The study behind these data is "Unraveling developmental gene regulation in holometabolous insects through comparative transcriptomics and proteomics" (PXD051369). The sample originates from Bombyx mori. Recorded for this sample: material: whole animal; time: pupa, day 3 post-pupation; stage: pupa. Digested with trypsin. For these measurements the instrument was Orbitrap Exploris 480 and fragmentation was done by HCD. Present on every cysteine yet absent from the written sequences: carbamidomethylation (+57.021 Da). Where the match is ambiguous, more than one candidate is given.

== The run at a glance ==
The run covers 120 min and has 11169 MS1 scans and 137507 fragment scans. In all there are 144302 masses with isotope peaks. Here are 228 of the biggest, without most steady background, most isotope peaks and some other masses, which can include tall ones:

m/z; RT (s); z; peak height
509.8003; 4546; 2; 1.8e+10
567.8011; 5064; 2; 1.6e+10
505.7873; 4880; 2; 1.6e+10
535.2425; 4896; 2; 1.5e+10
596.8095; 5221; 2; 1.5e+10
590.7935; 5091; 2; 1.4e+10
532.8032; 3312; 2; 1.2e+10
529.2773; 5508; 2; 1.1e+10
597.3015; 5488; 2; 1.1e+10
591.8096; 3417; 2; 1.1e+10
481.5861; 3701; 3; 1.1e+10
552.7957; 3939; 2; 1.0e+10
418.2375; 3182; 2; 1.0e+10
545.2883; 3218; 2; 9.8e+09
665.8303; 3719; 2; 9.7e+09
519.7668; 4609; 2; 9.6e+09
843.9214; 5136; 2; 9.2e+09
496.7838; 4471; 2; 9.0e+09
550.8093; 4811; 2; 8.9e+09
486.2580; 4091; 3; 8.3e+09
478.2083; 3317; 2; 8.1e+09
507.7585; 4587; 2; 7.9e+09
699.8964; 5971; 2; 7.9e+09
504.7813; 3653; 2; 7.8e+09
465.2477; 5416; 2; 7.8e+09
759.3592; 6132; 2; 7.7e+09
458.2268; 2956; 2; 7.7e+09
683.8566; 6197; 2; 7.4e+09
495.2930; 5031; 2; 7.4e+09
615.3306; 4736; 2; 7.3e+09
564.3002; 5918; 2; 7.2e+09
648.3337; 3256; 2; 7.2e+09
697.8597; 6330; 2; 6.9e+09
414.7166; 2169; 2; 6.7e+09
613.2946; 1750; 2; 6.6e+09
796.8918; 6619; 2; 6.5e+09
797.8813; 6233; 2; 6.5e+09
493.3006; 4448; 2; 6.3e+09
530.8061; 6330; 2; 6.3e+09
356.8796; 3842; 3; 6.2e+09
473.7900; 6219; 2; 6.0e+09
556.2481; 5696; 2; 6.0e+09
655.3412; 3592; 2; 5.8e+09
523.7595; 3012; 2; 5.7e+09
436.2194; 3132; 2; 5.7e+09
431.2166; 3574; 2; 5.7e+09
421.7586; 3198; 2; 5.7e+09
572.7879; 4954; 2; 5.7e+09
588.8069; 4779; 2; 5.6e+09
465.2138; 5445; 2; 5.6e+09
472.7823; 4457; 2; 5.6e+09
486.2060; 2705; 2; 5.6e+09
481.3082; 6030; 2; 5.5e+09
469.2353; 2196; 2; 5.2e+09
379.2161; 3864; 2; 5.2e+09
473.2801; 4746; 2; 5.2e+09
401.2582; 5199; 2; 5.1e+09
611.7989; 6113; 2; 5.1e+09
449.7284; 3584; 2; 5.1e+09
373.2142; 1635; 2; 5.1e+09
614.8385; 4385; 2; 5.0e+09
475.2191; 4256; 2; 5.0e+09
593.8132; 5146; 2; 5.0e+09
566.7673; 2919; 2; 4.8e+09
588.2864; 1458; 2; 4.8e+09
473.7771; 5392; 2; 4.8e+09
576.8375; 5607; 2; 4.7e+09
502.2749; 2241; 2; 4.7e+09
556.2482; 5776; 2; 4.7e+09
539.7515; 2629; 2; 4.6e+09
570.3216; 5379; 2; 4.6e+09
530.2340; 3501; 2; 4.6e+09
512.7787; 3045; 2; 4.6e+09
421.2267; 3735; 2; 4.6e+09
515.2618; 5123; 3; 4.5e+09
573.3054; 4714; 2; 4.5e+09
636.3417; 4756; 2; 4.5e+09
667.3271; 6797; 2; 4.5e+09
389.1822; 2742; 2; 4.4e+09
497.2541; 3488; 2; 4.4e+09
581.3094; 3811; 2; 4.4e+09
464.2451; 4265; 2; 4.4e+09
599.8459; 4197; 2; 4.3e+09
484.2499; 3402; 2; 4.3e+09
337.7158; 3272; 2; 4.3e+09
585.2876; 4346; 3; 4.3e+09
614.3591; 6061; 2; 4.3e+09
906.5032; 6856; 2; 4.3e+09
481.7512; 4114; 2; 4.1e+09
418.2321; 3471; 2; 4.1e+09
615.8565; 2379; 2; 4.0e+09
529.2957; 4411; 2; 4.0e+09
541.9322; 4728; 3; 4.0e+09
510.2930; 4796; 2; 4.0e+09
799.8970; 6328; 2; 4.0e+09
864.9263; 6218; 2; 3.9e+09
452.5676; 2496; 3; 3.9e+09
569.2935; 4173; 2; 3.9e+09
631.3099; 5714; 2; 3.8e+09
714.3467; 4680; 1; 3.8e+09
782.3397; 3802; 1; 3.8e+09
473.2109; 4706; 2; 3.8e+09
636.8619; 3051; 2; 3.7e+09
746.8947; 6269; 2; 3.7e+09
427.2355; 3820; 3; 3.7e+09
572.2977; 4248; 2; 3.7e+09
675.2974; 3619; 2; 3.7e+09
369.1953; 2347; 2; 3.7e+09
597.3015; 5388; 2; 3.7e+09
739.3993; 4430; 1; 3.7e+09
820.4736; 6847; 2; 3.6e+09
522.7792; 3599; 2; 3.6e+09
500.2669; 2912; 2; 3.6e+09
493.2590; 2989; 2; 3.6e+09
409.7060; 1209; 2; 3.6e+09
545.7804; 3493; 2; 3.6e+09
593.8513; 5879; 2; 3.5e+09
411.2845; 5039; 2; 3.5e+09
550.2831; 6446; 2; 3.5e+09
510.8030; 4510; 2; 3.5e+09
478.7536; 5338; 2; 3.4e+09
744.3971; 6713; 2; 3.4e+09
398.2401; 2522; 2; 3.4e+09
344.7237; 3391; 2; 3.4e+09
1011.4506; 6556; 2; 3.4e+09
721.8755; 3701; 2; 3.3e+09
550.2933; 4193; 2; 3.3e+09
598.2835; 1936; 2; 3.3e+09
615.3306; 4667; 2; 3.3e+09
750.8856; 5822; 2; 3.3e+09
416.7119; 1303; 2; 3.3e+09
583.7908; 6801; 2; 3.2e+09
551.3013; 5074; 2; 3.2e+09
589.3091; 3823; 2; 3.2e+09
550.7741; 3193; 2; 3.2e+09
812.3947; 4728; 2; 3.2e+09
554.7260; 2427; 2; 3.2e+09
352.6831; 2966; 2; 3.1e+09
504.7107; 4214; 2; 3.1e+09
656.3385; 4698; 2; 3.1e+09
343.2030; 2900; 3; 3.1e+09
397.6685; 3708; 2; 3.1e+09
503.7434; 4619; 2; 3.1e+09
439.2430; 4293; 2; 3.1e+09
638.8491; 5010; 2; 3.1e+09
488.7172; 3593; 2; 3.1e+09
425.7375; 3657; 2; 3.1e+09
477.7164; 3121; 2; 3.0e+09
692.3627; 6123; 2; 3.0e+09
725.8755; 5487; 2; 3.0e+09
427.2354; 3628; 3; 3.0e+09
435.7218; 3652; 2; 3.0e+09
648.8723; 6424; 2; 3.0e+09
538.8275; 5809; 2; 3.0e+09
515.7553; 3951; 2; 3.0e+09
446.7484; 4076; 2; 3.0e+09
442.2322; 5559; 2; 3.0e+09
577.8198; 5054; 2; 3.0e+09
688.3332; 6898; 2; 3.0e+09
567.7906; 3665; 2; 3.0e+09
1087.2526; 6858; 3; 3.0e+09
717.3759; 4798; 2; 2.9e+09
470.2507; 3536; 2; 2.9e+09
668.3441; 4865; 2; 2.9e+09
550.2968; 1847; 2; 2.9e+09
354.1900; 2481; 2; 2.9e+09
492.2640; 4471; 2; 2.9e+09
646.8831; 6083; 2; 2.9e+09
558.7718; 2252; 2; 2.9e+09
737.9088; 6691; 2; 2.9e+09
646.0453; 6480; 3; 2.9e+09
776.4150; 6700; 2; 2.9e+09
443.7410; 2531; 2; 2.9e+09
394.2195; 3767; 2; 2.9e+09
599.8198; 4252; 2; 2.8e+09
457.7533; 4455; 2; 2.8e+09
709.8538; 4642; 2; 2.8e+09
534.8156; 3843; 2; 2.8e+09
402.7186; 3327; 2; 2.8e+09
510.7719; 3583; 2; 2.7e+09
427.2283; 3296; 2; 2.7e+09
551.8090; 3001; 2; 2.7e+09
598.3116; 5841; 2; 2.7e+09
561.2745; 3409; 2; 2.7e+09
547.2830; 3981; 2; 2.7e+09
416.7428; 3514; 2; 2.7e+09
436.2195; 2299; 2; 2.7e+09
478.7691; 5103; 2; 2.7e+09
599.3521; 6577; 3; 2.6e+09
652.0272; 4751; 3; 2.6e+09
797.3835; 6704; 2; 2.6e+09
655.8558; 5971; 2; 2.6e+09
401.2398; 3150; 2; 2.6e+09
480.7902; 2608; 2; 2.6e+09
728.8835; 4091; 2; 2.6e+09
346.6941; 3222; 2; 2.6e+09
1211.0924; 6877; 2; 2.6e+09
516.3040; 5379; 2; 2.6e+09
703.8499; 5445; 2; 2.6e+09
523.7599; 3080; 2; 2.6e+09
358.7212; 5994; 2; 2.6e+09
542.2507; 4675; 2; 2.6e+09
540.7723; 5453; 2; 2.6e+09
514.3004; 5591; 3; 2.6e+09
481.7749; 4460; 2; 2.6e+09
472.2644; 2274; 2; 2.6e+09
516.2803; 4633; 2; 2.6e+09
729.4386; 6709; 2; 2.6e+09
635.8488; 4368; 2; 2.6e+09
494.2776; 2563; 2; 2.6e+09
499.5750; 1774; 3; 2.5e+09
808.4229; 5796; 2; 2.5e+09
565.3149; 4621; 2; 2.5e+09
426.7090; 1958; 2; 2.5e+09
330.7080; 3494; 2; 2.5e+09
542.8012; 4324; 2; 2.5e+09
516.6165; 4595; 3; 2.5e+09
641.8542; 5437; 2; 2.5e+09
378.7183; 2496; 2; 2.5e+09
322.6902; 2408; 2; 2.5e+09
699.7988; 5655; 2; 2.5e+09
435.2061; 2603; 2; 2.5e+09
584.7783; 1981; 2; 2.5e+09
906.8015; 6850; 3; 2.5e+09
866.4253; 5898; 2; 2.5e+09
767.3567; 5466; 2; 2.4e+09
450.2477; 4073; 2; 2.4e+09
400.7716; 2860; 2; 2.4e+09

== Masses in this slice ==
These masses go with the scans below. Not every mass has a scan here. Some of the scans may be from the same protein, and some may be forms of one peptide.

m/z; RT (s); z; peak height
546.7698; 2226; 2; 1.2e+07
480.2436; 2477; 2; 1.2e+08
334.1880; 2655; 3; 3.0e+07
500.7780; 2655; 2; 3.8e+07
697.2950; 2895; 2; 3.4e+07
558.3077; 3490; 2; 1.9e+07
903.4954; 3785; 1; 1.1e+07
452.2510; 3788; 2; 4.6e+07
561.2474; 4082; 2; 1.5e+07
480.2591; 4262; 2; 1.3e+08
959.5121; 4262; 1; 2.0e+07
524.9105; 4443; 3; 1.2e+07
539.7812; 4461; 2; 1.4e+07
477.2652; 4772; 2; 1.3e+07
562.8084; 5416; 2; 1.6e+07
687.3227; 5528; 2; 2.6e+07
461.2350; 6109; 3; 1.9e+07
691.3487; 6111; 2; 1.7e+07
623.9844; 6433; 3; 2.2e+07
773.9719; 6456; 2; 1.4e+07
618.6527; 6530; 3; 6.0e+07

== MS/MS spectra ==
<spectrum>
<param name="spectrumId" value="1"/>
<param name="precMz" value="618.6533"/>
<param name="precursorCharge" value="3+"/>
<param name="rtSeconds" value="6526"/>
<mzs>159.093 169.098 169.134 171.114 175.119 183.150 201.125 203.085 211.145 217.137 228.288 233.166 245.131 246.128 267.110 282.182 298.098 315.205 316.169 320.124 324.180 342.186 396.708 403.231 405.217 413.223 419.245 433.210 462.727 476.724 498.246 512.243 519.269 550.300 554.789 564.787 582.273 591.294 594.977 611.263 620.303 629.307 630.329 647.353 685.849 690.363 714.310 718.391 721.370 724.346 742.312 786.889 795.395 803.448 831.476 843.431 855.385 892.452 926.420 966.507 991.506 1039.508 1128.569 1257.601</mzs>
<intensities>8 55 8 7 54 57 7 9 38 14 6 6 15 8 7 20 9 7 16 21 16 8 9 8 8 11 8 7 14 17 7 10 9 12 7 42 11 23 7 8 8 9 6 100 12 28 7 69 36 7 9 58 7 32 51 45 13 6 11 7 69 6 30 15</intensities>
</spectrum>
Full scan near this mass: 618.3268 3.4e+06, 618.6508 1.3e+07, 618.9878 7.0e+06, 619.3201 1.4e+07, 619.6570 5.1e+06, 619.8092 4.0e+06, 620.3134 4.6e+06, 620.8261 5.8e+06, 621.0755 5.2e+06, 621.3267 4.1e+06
Peptide matches: {"APLMALEHCIAPFLDR": "very strong, 99%"}
Peak assignments: b2 = 169.098, y1 = 175.119, PL-CO internal = 183.150, MA internal = 203.085, PL internal = 211.145, LM-CO internal = 217.137, LM internal = 245.131, EH internal = 267.110, b3 = 282.182, HC internal = 298.098, LMA internal = 316.169, y5 2+ = 324.180, PLM internal = 342.186, y3 = 403.231, b4 = 413.223, b9 2+ = 512.243, y4 = 550.300, y9 2+ = 564.787, y15 3+ = 594.977, y10-H2O 2+ = 620.303, y10 2+ = 629.307, y5-NH3 = 630.329, y5 = 647.353, y11 2+ = 685.849, y6 = 718.391, y12 2+ = 721.370, y13 2+ = 786.889, y7 = 831.476, y14 2+ = 843.431, y8 = 991.506, y9 = 1128.569, y10 = 1257.601

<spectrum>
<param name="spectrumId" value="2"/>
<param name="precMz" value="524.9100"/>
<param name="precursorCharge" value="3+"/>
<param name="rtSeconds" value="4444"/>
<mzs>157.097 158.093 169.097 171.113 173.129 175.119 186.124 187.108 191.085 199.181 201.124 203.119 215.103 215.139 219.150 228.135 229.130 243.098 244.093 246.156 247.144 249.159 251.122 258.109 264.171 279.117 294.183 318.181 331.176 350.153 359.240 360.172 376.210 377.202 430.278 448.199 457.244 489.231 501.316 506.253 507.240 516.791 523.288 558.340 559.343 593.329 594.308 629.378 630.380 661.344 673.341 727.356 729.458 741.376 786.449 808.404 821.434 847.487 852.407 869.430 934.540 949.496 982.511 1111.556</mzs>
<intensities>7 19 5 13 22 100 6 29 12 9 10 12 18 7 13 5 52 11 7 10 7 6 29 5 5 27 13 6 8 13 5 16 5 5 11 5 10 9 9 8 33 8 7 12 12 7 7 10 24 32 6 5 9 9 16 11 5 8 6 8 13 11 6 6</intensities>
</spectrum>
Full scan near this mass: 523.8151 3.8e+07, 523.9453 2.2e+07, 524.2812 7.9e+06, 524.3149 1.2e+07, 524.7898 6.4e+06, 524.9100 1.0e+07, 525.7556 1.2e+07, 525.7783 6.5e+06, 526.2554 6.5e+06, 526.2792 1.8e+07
Peptide matches: {"MSDQELQFHYFK": "very strong, 99%"}
Peak assignments: a2 = 191.085, y3 2+ = 229.130, y2 = 294.183, y3 = 457.244, y4 = 594.308, y5 = 741.376, y6-NH3 = 852.407, y6 = 869.430, y7 = 982.511, y8 = 1111.556

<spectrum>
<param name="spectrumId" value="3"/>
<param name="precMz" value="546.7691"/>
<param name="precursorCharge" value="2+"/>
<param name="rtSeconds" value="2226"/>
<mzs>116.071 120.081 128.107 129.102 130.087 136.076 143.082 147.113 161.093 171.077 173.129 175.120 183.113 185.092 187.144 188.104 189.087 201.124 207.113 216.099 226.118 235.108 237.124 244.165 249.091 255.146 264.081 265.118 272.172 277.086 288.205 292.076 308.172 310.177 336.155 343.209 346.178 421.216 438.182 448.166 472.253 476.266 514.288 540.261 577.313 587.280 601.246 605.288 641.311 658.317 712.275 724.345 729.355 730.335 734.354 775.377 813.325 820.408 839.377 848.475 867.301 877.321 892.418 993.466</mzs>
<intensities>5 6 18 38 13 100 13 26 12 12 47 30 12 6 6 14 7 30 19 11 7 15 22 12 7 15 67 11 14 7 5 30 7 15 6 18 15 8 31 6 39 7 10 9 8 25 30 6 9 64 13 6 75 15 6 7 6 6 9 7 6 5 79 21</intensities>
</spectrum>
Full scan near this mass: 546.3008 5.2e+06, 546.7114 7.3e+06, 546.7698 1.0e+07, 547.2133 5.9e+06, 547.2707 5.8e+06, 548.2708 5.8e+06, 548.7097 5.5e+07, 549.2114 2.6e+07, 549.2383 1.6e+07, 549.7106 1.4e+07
Peptide matches: {"VTYAADEAPR": "very strong, 99%"}
Peak assignments: immonium Y = 136.076, AA internal = 143.082, a2 = 173.129, y1 = 175.120, b2-H2O = 183.113, b2 = 201.124, YA-CO internal = 207.113, YA internal = 235.108, TY-CO internal = 237.124, y2-NH3 = 255.146, TY internal = 265.118, y2 = 272.172, TYA internal = 336.155, y3 = 343.209, b3-H2O = 346.178, y4 = 472.253, y5 = 587.280, y6 = 658.317, y7 = 729.355, y8 = 892.418, y9 = 993.466

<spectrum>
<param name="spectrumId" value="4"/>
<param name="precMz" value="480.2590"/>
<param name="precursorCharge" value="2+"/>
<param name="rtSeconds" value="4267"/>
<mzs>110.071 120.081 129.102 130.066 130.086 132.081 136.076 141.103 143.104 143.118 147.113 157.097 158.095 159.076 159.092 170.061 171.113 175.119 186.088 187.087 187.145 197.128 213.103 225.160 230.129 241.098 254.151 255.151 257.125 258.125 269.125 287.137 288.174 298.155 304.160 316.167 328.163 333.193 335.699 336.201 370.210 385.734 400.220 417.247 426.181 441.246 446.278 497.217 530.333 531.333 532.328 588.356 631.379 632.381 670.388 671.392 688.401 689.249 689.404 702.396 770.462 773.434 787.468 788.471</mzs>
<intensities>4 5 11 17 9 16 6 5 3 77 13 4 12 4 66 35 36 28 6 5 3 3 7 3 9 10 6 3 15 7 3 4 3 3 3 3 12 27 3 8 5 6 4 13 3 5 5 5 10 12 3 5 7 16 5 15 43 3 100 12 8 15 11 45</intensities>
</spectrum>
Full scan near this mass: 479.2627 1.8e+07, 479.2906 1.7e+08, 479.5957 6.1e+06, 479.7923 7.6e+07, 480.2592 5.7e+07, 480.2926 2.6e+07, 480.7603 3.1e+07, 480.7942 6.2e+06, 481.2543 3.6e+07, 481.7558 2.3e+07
Peptide matches: {"WANAAIWK": "very strong, 99%"}
Peak assignments: y1-H2O = 129.102, y1-NH3 = 130.086, y1 = 147.113, immonium W = 159.092, a2 = 230.129, ANA internal = 257.125, b2 = 258.125, y2-NH3 = 316.167, ANAA internal = 328.163, y2 = 333.193, NAAI internal = 370.210, b4-NH3 = 426.181, y3 = 446.278, b5-NH3 = 497.217, y5 = 588.356, y6 = 702.396, y7 = 773.434
Likely also present: GLVGTIIER/2 at m/z 479.29, with b2 = 171.113, y1 = 175.119, y2 = 304.160, y3 = 417.247, y4 = 530.333, y5 = 631.379, y6 = 688.401, y7 = 787.468

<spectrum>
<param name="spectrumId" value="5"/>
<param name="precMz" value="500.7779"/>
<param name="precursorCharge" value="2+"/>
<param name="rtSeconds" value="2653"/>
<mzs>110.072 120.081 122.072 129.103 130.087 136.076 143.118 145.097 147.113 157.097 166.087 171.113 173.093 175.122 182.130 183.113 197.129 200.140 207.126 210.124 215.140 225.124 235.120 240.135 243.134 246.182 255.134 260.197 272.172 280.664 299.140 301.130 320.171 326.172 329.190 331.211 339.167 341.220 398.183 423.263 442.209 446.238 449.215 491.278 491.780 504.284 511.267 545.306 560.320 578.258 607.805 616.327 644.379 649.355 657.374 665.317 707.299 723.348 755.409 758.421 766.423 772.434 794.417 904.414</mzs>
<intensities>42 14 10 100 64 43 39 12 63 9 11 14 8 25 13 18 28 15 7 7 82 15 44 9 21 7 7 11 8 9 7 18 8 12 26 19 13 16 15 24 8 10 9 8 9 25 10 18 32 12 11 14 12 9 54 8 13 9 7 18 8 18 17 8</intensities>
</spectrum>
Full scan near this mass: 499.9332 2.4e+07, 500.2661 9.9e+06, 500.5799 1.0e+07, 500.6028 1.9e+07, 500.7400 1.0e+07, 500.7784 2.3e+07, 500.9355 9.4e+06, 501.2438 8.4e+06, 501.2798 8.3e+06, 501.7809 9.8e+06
Peptide matches: {"ELTPHYLK": "very strong, 99%"}
Peak assignments: immonium H = 110.072, y1-H2O = 129.103, y1-NH3 = 130.087, immonium Y = 136.076, y1 = 147.113, PH-CO internal = 207.126, a2 = 215.140, b2-H2O = 225.124, PH internal = 235.120, b2 = 243.134, y2 = 260.197, y4 2+ = 280.664, HY internal = 301.130, b3-H2O = 326.172, y5 2+ = 329.190, PHY internal = 398.183, y3 = 423.263, PHYL internal = 511.267, y4 = 560.320, y5 = 657.374, b6-H2O = 723.348, y6 = 758.421

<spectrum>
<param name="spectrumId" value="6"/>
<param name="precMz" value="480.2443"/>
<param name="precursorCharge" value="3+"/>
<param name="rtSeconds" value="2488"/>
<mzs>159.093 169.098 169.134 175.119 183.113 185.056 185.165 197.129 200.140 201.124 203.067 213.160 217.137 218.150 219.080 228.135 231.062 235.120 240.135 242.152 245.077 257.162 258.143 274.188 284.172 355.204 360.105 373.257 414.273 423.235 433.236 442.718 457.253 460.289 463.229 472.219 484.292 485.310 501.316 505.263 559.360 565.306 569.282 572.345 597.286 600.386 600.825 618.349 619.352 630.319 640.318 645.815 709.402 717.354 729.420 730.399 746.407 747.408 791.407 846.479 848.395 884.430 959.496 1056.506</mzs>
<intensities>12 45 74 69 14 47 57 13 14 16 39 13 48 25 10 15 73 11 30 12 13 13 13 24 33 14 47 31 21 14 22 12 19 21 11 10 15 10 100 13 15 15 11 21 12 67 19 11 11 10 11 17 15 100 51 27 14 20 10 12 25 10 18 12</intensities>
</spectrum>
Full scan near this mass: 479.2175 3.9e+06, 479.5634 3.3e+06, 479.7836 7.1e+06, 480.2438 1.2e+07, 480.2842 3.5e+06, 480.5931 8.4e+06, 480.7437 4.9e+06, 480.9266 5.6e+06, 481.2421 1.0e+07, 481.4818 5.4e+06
Peptide matches: unidentified
A peptide near this m/z would explain some peaks: DDEVQVVR/2 at m/z 480.24, with y1 = 175.119, b2 = 231.062, y2 = 274.188, b3 = 360.105, y3 = 373.257, y4 = 501.316, y5 = 600.386, y6 = 729.420

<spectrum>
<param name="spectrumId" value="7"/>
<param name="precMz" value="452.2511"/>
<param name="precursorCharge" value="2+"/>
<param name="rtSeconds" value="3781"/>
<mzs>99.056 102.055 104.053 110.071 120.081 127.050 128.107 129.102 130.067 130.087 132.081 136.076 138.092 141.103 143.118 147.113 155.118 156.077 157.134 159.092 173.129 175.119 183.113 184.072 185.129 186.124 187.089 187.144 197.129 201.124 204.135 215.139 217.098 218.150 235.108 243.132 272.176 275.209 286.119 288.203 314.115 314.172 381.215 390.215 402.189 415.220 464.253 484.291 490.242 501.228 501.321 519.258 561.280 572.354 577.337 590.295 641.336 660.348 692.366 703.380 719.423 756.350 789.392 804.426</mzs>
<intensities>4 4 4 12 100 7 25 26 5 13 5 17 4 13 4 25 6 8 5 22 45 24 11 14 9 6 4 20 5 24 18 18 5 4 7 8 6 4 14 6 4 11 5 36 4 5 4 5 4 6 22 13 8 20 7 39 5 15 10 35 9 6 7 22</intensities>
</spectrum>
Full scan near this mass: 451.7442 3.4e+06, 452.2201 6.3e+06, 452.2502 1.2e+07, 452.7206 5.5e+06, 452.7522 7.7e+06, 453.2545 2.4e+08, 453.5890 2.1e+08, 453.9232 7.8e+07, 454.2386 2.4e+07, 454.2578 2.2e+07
Peptide matches: {"VTLAEWGK": "very strong, 99%"}
Peak assignments: immonium E = 102.055, y1-H2O = 129.102, y1-NH3 = 130.087, y1 = 147.113, immonium W = 159.092, a2 = 173.129, b2-H2O = 183.113, y2-H2O = 186.124, b2 = 201.124, y2 = 204.135, LAE internal = 314.172, y3 = 390.215, TLAE internal = 415.220, y4 = 519.258, y5 = 590.295, y6 = 703.380, y7 = 804.426

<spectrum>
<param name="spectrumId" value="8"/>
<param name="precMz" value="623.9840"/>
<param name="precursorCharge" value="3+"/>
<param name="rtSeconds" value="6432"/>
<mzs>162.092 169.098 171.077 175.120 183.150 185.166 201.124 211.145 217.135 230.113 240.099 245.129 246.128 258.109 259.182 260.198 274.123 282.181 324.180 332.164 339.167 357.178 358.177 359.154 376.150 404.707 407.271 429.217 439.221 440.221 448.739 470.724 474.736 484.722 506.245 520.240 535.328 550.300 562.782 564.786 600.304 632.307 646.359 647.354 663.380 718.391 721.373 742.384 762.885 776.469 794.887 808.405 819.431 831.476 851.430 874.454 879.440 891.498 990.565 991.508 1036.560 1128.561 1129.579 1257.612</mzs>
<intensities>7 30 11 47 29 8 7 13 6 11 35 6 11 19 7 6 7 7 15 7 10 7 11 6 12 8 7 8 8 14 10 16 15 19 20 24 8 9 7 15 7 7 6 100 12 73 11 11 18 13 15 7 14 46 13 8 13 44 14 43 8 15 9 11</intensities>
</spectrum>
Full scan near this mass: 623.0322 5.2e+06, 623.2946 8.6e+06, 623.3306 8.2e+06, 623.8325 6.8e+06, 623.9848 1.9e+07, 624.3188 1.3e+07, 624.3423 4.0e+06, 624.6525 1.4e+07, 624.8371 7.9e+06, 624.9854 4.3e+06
Against scan 1, the neutral mass is about 15.99 Da heavier. Recurring here: that scan's y5 2+, y6, y7, y8, y9, y9 2+, y10 and y12 2+. Moved by the same mass, divided by the ion's charge: scan 1's b4 to 429.217, b9 2+ to 520.240, y13 2+ to 794.887, y14 2+ to 851.430, y15 3+ to 600.304.
Peptide matches: {"APLM(ox)ALEHCIAPFLDR": "very strong, 99%"}
Peak assignments: b2 = 169.098, y1 = 175.120, PL-CO internal = 183.150, PL internal = 211.145, PF-CO internal = 217.135, PF internal = 245.129, CI-CO internal = 246.128, CI internal = 274.123, b3 = 282.181, y5 2+ = 324.180, LM(ox)A internal = 332.164, b4 = 429.217, b8 2+ = 440.221, b9 2+ = 520.240, y4 = 550.300, y9 2+ = 564.786, y15 3+ = 600.304, y5 = 647.354, y6 = 718.391, y12 2+ = 721.373, b7 = 742.384, y13-CH4SO 2+ = 762.885, y13 2+ = 794.887, y14-CH4SO 2+ = 819.431, y7 = 831.476, y14 2+ = 851.430, b8 = 879.440, y8 = 991.508, y9 = 1128.561, y10 = 1257.612

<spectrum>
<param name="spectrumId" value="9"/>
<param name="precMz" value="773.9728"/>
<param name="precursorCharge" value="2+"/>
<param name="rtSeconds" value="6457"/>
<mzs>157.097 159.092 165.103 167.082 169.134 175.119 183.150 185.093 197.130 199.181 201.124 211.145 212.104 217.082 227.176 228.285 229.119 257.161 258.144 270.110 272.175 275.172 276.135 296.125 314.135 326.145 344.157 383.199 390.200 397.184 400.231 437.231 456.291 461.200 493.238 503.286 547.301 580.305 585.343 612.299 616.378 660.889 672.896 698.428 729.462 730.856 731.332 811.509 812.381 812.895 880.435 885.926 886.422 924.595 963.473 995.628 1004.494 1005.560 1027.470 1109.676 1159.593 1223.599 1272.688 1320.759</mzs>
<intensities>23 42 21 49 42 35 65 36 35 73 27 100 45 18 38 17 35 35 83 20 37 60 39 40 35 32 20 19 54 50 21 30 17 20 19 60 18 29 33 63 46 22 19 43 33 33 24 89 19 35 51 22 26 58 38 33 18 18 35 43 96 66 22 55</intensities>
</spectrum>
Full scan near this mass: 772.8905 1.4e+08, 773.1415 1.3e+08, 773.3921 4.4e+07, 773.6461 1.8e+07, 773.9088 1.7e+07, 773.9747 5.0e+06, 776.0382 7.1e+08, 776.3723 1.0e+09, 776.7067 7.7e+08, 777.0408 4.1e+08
Peptide matches: {"LIPNNAILIEIAPR": "very strong, 99%"}
Peak assignments: y1 = 175.119, a2 = 199.181, b2 = 227.176, y2 = 272.175, PNN internal = 326.145, PNNA internal = 397.184, y4 = 456.291, y5 = 585.343, y12 2+ = 660.889, y6 = 698.428, y7 = 811.509, y8 = 924.595, y9 = 995.628, y10 = 1109.676, y12 = 1320.759

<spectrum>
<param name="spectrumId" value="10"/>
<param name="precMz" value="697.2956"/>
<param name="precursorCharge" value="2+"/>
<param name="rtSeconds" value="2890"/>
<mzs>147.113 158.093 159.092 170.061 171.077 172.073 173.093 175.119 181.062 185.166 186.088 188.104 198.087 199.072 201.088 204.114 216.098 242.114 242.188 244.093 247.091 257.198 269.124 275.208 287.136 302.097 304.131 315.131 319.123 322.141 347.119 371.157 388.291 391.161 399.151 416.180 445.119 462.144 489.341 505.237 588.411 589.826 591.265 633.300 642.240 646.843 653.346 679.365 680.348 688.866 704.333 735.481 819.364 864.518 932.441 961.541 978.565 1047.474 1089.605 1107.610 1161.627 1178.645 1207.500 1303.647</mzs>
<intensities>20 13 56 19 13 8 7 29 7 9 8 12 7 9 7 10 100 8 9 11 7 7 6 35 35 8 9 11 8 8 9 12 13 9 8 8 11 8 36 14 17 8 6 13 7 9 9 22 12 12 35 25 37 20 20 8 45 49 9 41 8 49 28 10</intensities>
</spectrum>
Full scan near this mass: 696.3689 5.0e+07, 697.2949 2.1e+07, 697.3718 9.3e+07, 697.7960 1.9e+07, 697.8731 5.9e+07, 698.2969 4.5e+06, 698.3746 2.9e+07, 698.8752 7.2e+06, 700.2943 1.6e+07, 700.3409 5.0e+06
Peptide matches: {"WCDLDAQTNDR": "very strong, 99%"}
Peak assignments: y1-NH3 = 158.093, immonium W = 159.092, y1 = 175.119, DAQ internal = 315.131, a2 = 319.123, b2 = 347.119, b3 = 462.144, y4 = 505.237, y5 = 633.300, y6 = 704.333, y7 = 819.364, y8 = 932.441, y9 = 1047.474, y10 = 1207.500
Likely also present: TNAENEFVTIKK/2 at m/z 697.37, with y1 = 147.113, b2 = 216.098, y2 = 275.208, b3 = 287.136, y3 = 388.291, b4 = 416.180, y4 = 489.341, y5 = 588.411, y6 = 735.481, y7 = 864.518, y8 = 978.565, y9 = 1107.610, y10 = 1178.645

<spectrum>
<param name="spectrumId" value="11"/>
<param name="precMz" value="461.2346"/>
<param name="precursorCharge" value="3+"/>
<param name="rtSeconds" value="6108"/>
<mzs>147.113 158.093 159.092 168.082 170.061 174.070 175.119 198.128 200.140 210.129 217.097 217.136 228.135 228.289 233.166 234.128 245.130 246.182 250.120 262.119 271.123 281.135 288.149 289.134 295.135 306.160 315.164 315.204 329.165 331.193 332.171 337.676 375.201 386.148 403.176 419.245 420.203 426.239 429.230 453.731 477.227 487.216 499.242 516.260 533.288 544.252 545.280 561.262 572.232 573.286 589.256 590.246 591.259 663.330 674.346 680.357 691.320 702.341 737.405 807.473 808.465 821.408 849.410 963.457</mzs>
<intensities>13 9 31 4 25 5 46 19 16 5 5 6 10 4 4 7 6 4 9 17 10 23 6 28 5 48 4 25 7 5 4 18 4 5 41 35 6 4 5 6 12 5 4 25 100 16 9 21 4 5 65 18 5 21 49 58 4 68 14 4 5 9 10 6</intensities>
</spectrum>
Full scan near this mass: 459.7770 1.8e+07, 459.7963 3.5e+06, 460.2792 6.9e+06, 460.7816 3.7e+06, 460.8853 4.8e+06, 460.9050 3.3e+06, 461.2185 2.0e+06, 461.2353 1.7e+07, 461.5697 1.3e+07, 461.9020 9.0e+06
Peptide matches: {"MRDWLFNIMR": "very strong, 99%"}
Peak assignments: y1-NH3 = 158.093, immonium W = 159.092, y1 = 175.119, NI-CO internal = 200.140, y3 2+ = 210.129, IM-CO internal = 217.136, NI internal = 228.135, IM internal = 245.130, FN internal = 262.119, b2-NH3 = 271.123, b2 = 288.149, y2-NH3 = 289.134, b4 2+ = 295.135, y2 = 306.160, y5-NH3 2+ = 332.171, LFN internal = 375.201, b3-NH3 = 386.148, b3 = 403.176, y3 = 419.245, y4-NH3 = 516.260, y4 = 533.288, a4 = 561.262, b4-NH3 = 572.232, b4 = 589.256, y5-NH3 = 663.330, a5 = 674.346, y5 = 680.357, b5 = 702.341, b6 = 849.410, b7 = 963.457

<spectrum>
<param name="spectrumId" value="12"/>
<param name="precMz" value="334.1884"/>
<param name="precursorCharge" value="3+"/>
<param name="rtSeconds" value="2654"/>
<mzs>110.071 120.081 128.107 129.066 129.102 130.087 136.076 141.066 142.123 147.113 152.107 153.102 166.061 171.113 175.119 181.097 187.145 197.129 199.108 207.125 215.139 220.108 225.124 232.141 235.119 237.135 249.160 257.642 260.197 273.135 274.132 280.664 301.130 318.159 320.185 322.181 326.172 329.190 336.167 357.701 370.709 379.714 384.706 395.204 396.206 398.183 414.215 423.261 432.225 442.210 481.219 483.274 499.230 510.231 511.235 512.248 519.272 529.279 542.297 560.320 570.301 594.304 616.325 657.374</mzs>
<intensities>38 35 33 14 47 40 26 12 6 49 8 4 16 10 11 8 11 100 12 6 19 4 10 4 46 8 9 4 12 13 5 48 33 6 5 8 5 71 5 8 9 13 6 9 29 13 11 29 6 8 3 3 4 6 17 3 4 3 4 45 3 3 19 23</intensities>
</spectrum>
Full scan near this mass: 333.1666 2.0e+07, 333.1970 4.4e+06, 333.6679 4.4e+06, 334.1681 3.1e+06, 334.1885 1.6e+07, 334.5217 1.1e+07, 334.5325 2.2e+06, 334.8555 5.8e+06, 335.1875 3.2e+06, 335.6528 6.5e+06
Same neutral mass as scan 5, at another charge and at about the same time. Recurring here: that scan's y1, y2, y3, y4, y4 2+, y5 and y5 2+.
Peptide matches: {"ELTPHYLK": "very strong, 99%"}
Peak assignments: immonium H = 110.071, y1-H2O = 129.102, y1-NH3 = 130.087, immonium Y = 136.076, y1 = 147.113, TP-CO internal = 171.113, TP-H2O internal = 181.097, TP internal = 199.108, PH-CO internal = 207.125, a2 = 215.139, b2-H2O = 225.124, PH internal = 235.119, y2 = 260.197, HY-CO internal = 273.135, y4 2+ = 280.664, HY internal = 301.130, TPH-H2O internal = 318.159, b3-H2O = 326.172, y5 2+ = 329.190, TPH internal = 336.167, y6-H2O 2+ = 370.709, y6 2+ = 379.714, PHY internal = 398.183, HYL internal = 414.215, y3 = 423.261, TPHY internal = 499.230, y4 = 560.320, y5 = 657.374

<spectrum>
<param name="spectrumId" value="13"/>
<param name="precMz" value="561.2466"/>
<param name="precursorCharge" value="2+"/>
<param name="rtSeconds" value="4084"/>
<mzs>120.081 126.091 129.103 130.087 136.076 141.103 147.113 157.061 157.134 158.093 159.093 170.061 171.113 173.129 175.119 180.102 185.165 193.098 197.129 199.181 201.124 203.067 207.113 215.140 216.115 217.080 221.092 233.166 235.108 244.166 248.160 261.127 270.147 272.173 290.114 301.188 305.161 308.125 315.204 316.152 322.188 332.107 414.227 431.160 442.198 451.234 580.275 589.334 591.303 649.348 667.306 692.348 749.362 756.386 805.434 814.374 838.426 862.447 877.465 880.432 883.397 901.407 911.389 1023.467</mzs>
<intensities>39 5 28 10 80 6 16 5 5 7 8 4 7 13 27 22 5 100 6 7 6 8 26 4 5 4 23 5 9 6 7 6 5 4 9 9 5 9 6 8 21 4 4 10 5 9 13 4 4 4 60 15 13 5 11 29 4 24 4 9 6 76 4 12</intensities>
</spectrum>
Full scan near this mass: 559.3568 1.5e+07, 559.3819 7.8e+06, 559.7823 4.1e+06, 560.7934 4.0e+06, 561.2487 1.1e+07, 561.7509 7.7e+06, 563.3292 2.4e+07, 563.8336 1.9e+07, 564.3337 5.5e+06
Peptide matches: {"GYSFSEEFR": "strong, 90%"}
Peak assignments: immonium F = 120.081, immonium Y = 136.076, y1-NH3 = 158.093, y1 = 175.119, a2 = 193.098, SF-CO internal = 207.113, b2 = 221.092, SF internal = 235.108, b3-H2O = 290.114, y2-NH3 = 305.161, b3 = 308.125, y2 = 322.188, y7-H2O 2+ = 442.198, y3 = 451.234, y4 = 580.275, y5 = 667.306, y6 = 814.374, y7-H2O = 883.397, y7 = 901.407

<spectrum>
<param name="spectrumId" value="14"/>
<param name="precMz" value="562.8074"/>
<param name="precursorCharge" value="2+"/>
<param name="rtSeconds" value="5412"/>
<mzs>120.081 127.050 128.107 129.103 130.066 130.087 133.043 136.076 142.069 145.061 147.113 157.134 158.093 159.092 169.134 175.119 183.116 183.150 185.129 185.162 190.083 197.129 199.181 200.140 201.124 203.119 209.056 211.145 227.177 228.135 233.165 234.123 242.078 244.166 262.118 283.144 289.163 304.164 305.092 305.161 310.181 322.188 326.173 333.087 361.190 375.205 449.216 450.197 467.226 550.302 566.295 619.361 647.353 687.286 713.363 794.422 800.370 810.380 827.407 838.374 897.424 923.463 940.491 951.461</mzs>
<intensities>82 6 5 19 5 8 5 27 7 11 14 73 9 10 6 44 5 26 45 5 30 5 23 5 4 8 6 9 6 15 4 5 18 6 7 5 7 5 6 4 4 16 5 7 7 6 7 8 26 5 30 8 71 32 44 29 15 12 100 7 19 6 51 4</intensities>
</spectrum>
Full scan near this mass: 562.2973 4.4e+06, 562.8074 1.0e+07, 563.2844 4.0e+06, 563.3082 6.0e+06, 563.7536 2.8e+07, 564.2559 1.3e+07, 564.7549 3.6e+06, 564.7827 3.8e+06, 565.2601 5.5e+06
Peptide matches: {"ALINFVYER": "very strong, 99%"}
Peak assignments: immonium F = 120.081, immonium Y = 136.076, a2 = 157.134, y1-NH3 = 158.093, y1 = 175.119, b2 = 185.129, LI-CO internal = 199.181, IN-CO internal = 200.140, LI internal = 227.177, IN internal = 228.135, NF-CO internal = 234.123, NF internal = 262.118, y2 = 304.164, NFV internal = 361.190, INF internal = 375.205, y3-H2O = 449.216, y3-NH3 = 450.197, y3 = 467.226, y4 = 566.295, y5 = 713.363, y6-NH3 = 810.380, y6 = 827.407, y7-NH3 = 923.463, y7 = 940.491

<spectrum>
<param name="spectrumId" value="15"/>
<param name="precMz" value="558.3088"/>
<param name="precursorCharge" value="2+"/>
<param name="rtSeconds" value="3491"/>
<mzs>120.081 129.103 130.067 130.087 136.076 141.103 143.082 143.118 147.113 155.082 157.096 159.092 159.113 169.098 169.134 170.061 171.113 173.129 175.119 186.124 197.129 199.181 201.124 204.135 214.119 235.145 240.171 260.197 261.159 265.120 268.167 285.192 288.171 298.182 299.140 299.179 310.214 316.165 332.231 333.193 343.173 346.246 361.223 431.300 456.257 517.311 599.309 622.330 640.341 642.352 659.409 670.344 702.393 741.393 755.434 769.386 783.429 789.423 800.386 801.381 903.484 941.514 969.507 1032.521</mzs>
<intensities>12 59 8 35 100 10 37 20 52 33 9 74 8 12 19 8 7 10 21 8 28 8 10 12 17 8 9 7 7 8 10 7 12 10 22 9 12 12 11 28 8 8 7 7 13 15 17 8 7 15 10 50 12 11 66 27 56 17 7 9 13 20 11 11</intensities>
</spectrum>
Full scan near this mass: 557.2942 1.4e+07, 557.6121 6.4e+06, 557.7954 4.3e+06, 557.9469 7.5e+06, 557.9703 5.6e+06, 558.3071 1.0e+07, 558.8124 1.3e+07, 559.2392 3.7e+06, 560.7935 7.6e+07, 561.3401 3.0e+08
Against scan 4, the neutral mass is about 156.10 Da heavier. Recurring here: scan 4's y1, y2 and y6.
Peptide matches: {"RWANAAIWK": "very strong, 98%"}
Peak assignments: y1-H2O = 129.103, y1-NH3 = 130.087, y1 = 147.113, immonium W = 159.092, y2-NH3 = 316.165, y2 = 333.193, y4 = 517.311, b5 = 599.309, a6 = 642.352, b6 = 670.344, y6 = 702.393, a7 = 755.434, b7 = 783.429, a8 = 941.514, b8 = 969.507
Likely also present: AAAVYYEADEELKAK/3 at m/z 557.62, with b2 = 143.082, b3 = 214.119, y3 = 346.246, y8 = 903.484, y9 = 1032.521

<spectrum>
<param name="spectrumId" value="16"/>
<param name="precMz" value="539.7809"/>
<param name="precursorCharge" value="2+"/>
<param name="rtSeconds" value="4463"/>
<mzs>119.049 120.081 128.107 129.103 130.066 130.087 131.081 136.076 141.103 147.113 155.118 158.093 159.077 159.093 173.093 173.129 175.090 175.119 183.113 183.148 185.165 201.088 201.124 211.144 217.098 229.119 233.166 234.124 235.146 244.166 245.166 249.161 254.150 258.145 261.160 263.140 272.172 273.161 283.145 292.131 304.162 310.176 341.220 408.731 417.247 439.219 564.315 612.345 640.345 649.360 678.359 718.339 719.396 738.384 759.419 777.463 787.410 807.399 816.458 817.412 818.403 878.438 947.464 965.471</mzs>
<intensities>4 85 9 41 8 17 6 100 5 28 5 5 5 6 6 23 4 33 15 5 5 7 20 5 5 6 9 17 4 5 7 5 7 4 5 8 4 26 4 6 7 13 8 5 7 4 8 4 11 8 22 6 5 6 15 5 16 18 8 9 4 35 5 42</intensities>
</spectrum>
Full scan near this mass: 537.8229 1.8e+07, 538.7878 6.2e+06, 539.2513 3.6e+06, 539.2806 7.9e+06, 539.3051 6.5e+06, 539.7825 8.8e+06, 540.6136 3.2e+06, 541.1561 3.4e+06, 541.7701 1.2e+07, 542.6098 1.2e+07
Peptide matches: {"LSAENFLER": "very strong, 99%"}
Peak assignments: immonium F = 120.081, y1-NH3 = 158.093, a2 = 173.129, y1 = 175.119, b2-H2O = 183.113, b2 = 201.124, a3 = 244.166, b3-H2O = 254.150, y2 = 304.162, y3 = 417.247, y4 = 564.315, y5 = 678.359, y6 = 807.399, y7 = 878.438, y8-H2O = 947.464, y8 = 965.471

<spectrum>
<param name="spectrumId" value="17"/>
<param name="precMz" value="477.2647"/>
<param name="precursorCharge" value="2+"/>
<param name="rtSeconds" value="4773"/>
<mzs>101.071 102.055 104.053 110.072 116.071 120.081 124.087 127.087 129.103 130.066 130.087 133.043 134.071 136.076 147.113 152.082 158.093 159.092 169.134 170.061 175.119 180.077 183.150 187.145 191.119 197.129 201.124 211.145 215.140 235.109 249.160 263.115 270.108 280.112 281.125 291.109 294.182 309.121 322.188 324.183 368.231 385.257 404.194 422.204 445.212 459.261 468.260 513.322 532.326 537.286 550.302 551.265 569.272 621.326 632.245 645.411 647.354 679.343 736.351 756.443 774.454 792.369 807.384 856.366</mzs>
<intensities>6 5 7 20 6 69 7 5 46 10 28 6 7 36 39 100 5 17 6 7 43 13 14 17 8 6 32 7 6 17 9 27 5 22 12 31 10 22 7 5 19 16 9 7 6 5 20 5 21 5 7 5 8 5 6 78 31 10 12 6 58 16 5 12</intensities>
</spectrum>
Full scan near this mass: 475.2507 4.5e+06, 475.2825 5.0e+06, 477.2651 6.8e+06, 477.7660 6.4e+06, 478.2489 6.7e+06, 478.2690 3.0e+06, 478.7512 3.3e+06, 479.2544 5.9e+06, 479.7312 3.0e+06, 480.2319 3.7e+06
Peptide matches: {"(ac)-HELFPIR": "strong, 85%"}
Peak assignments: immonium E = 102.055, immonium H = 110.072, immonium F = 120.081, a1 = 152.082, y1-NH3 = 158.093, y1 = 175.119, b1 = 180.077, PI-CO internal = 183.150, PI internal = 211.145, a2 = 281.125, b2-H2O = 291.109, b2 = 309.121, y3-NH3 = 368.231, y3 = 385.257, b3-H2O = 404.194, b3 = 422.204, precursor-H2O 2+ = 468.260, y4 = 532.326, b4-H2O = 551.265, b4 = 569.272, y5 = 645.411, y6-H2O = 756.443, y6 = 774.454

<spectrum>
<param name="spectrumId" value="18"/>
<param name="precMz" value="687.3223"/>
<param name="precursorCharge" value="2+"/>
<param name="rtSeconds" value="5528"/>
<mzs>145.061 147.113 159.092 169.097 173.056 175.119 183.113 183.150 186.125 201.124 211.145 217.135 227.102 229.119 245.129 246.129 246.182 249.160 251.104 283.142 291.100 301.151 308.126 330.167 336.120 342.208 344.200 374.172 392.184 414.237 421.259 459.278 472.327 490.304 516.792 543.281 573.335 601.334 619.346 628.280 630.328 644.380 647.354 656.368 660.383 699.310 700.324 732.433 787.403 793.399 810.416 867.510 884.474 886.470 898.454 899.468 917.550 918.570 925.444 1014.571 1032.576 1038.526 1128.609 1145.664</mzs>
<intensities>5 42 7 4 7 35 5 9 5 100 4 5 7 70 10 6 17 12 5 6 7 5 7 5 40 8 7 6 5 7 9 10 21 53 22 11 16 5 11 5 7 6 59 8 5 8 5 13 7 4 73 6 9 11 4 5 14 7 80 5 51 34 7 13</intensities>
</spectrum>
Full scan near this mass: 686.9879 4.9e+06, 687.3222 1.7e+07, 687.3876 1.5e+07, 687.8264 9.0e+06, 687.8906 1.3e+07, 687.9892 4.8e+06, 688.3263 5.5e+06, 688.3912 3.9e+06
Peptide matches: {"DGYIDYPEFVR": "very strong, 99%"}
Peak assignments: a2 = 145.061, b2 = 173.056, y1 = 175.119, a3 = 308.126, b3 = 336.120, PEF internal = 374.172, YID internal = 392.184, y3 = 421.259, y5-NH3 = 630.328, y5 = 647.354, y6 = 810.416, y7 = 925.444, y8 = 1038.526
Likely also present: DLLDGKLEPFVK/2 at m/z 687.39, with y1 = 147.113, b2 = 229.119, y2 = 246.182, y4 = 490.304, y5 = 619.346, y6 = 732.433, b8 = 884.474, y8 = 917.550, y9 = 1032.576, y10 = 1145.664

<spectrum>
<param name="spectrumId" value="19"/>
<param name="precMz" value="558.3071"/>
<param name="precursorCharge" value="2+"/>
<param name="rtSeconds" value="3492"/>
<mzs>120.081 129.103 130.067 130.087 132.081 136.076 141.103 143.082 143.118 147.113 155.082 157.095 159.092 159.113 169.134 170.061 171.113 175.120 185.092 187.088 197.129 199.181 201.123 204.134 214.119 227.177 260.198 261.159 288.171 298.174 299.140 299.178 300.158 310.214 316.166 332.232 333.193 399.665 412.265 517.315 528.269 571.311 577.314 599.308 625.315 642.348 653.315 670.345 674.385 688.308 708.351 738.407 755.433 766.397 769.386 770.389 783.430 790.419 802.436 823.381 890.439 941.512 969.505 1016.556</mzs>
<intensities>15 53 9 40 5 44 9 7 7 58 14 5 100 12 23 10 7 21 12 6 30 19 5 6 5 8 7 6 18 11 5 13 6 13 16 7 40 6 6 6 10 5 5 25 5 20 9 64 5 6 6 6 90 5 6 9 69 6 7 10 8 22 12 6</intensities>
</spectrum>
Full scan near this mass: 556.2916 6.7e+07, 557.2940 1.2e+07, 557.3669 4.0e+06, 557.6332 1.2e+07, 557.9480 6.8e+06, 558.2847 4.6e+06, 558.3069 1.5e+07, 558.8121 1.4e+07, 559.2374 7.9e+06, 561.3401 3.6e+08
The same precursor as scan 15 and at about the same time. Recurring here: that scan's b5, b6, b7, b8, y1, y2 and y4.
Peptide matches: {"RWANAAIWK": "strong, 90%"}
Peak assignments: y1-H2O = 129.103, y1-NH3 = 130.087, AA internal = 143.082, y1 = 147.113, immonium W = 159.092, b5 2+ = 300.158, y2-NH3 = 316.166, y2 = 333.193, y4 = 517.315, b4 = 528.269, a5 = 571.311, b5 = 599.308, a6 = 642.348, b6-NH3 = 653.315, b6 = 670.345, a7 = 755.433, b7-NH3 = 766.397, b7 = 783.430, a8 = 941.512, b8 = 969.505

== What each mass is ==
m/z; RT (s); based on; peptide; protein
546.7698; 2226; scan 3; VTYAADEAPR; Ketosynthase family 3 (KS3) domain-containing protein (A0A8R2M2A7)
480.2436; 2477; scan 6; unknown; -
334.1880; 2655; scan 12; ELTPHYLK; Secreted protein acidic and rich in cysteine (Q1HPY3)
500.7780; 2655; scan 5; ELTPHYLK; Secreted protein acidic and rich in cysteine (Q1HPY3)
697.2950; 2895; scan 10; WCDLDAQTNDR; Secreted protein acidic and rich in cysteine (Q1HPY3)
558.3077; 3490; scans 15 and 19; RWANAAIWK; Secreted protein acidic and rich in cysteine (Q1HPY3)
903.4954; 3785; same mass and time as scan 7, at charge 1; VTLAEWGK; Secreted protein acidic and rich in cysteine (Q1HPY3)
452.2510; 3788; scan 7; VTLAEWGK; Secreted protein acidic and rich in cysteine (Q1HPY3)
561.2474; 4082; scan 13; GYSFSEEFR; Ketosynthase family 3 (KS3) domain-containing protein (A0A8R2M2A7)
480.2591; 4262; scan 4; WANAAIWK; Secreted protein acidic and rich in cysteine (Q1HPY3)
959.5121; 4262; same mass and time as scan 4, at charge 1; WANAAIWK; Secreted protein acidic and rich in cysteine (Q1HPY3)
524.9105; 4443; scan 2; MSDQELQFHYFK; EF-hand domain-containing protein (A0A8R2C7F3)
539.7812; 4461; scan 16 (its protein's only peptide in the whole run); LSAENFLER; 28S ribosomal protein S14, mitochondrial (Q1HPY6) (rests on one peptide)
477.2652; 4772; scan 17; (ac)-HELFPIR; Secreted protein acidic and rich in cysteine (Q1HPY3)
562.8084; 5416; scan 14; ALINFVYER; Ketosynthase family 3 (KS3) domain-containing protein (A0A8R2M2A7)
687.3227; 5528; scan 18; DGYIDYPEFVR; EF-hand domain-containing protein (A0A8R2C7F3)
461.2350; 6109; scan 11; MRDWLFNIMR; Secreted protein acidic and rich in cysteine (Q1HPY3)
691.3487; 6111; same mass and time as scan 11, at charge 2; MRDWLFNIMR; Secreted protein acidic and rich in cysteine (Q1HPY3)
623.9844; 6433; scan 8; APLM(ox)ALEHCIAPFLDR; Secreted protein acidic and rich in cysteine (Q1HPY3)
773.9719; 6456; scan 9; LIPNNAILIEIAPR; Ketosynthase family 3 (KS3) domain-containing protein (A0A8R2M2A7)
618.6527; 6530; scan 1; APLMALEHCIAPFLDR; Secreted protein acidic and rich in cysteine (Q1HPY3)

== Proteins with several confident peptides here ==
- Scans 1, 4, 5, 7, 8, 10, 11, 12, 15, 17 and 19: 8 peptides of Secreted protein acidic and rich in cysteine (732958, Q1HPY3). These scans cover residues 196-205, 212-219, 231-250, 255-277 and 286-293 of its 317 residues.
- Scans 2 and 18: 2 peptides of EF-hand domain-containing protein (101746131, A0A8R2C7F3). These scans cover residues 123-134 and 198-208 of its 217 residues.
- Scans 3, 9, 13 and 14: 4 peptides of Ketosynthase family 3 (KS3) domain-containing protein (A0A8R2M2A7). These scans cover residues 780-793, 1016-1024, 1439-1448 and 1962-1970 of its 2022 residues.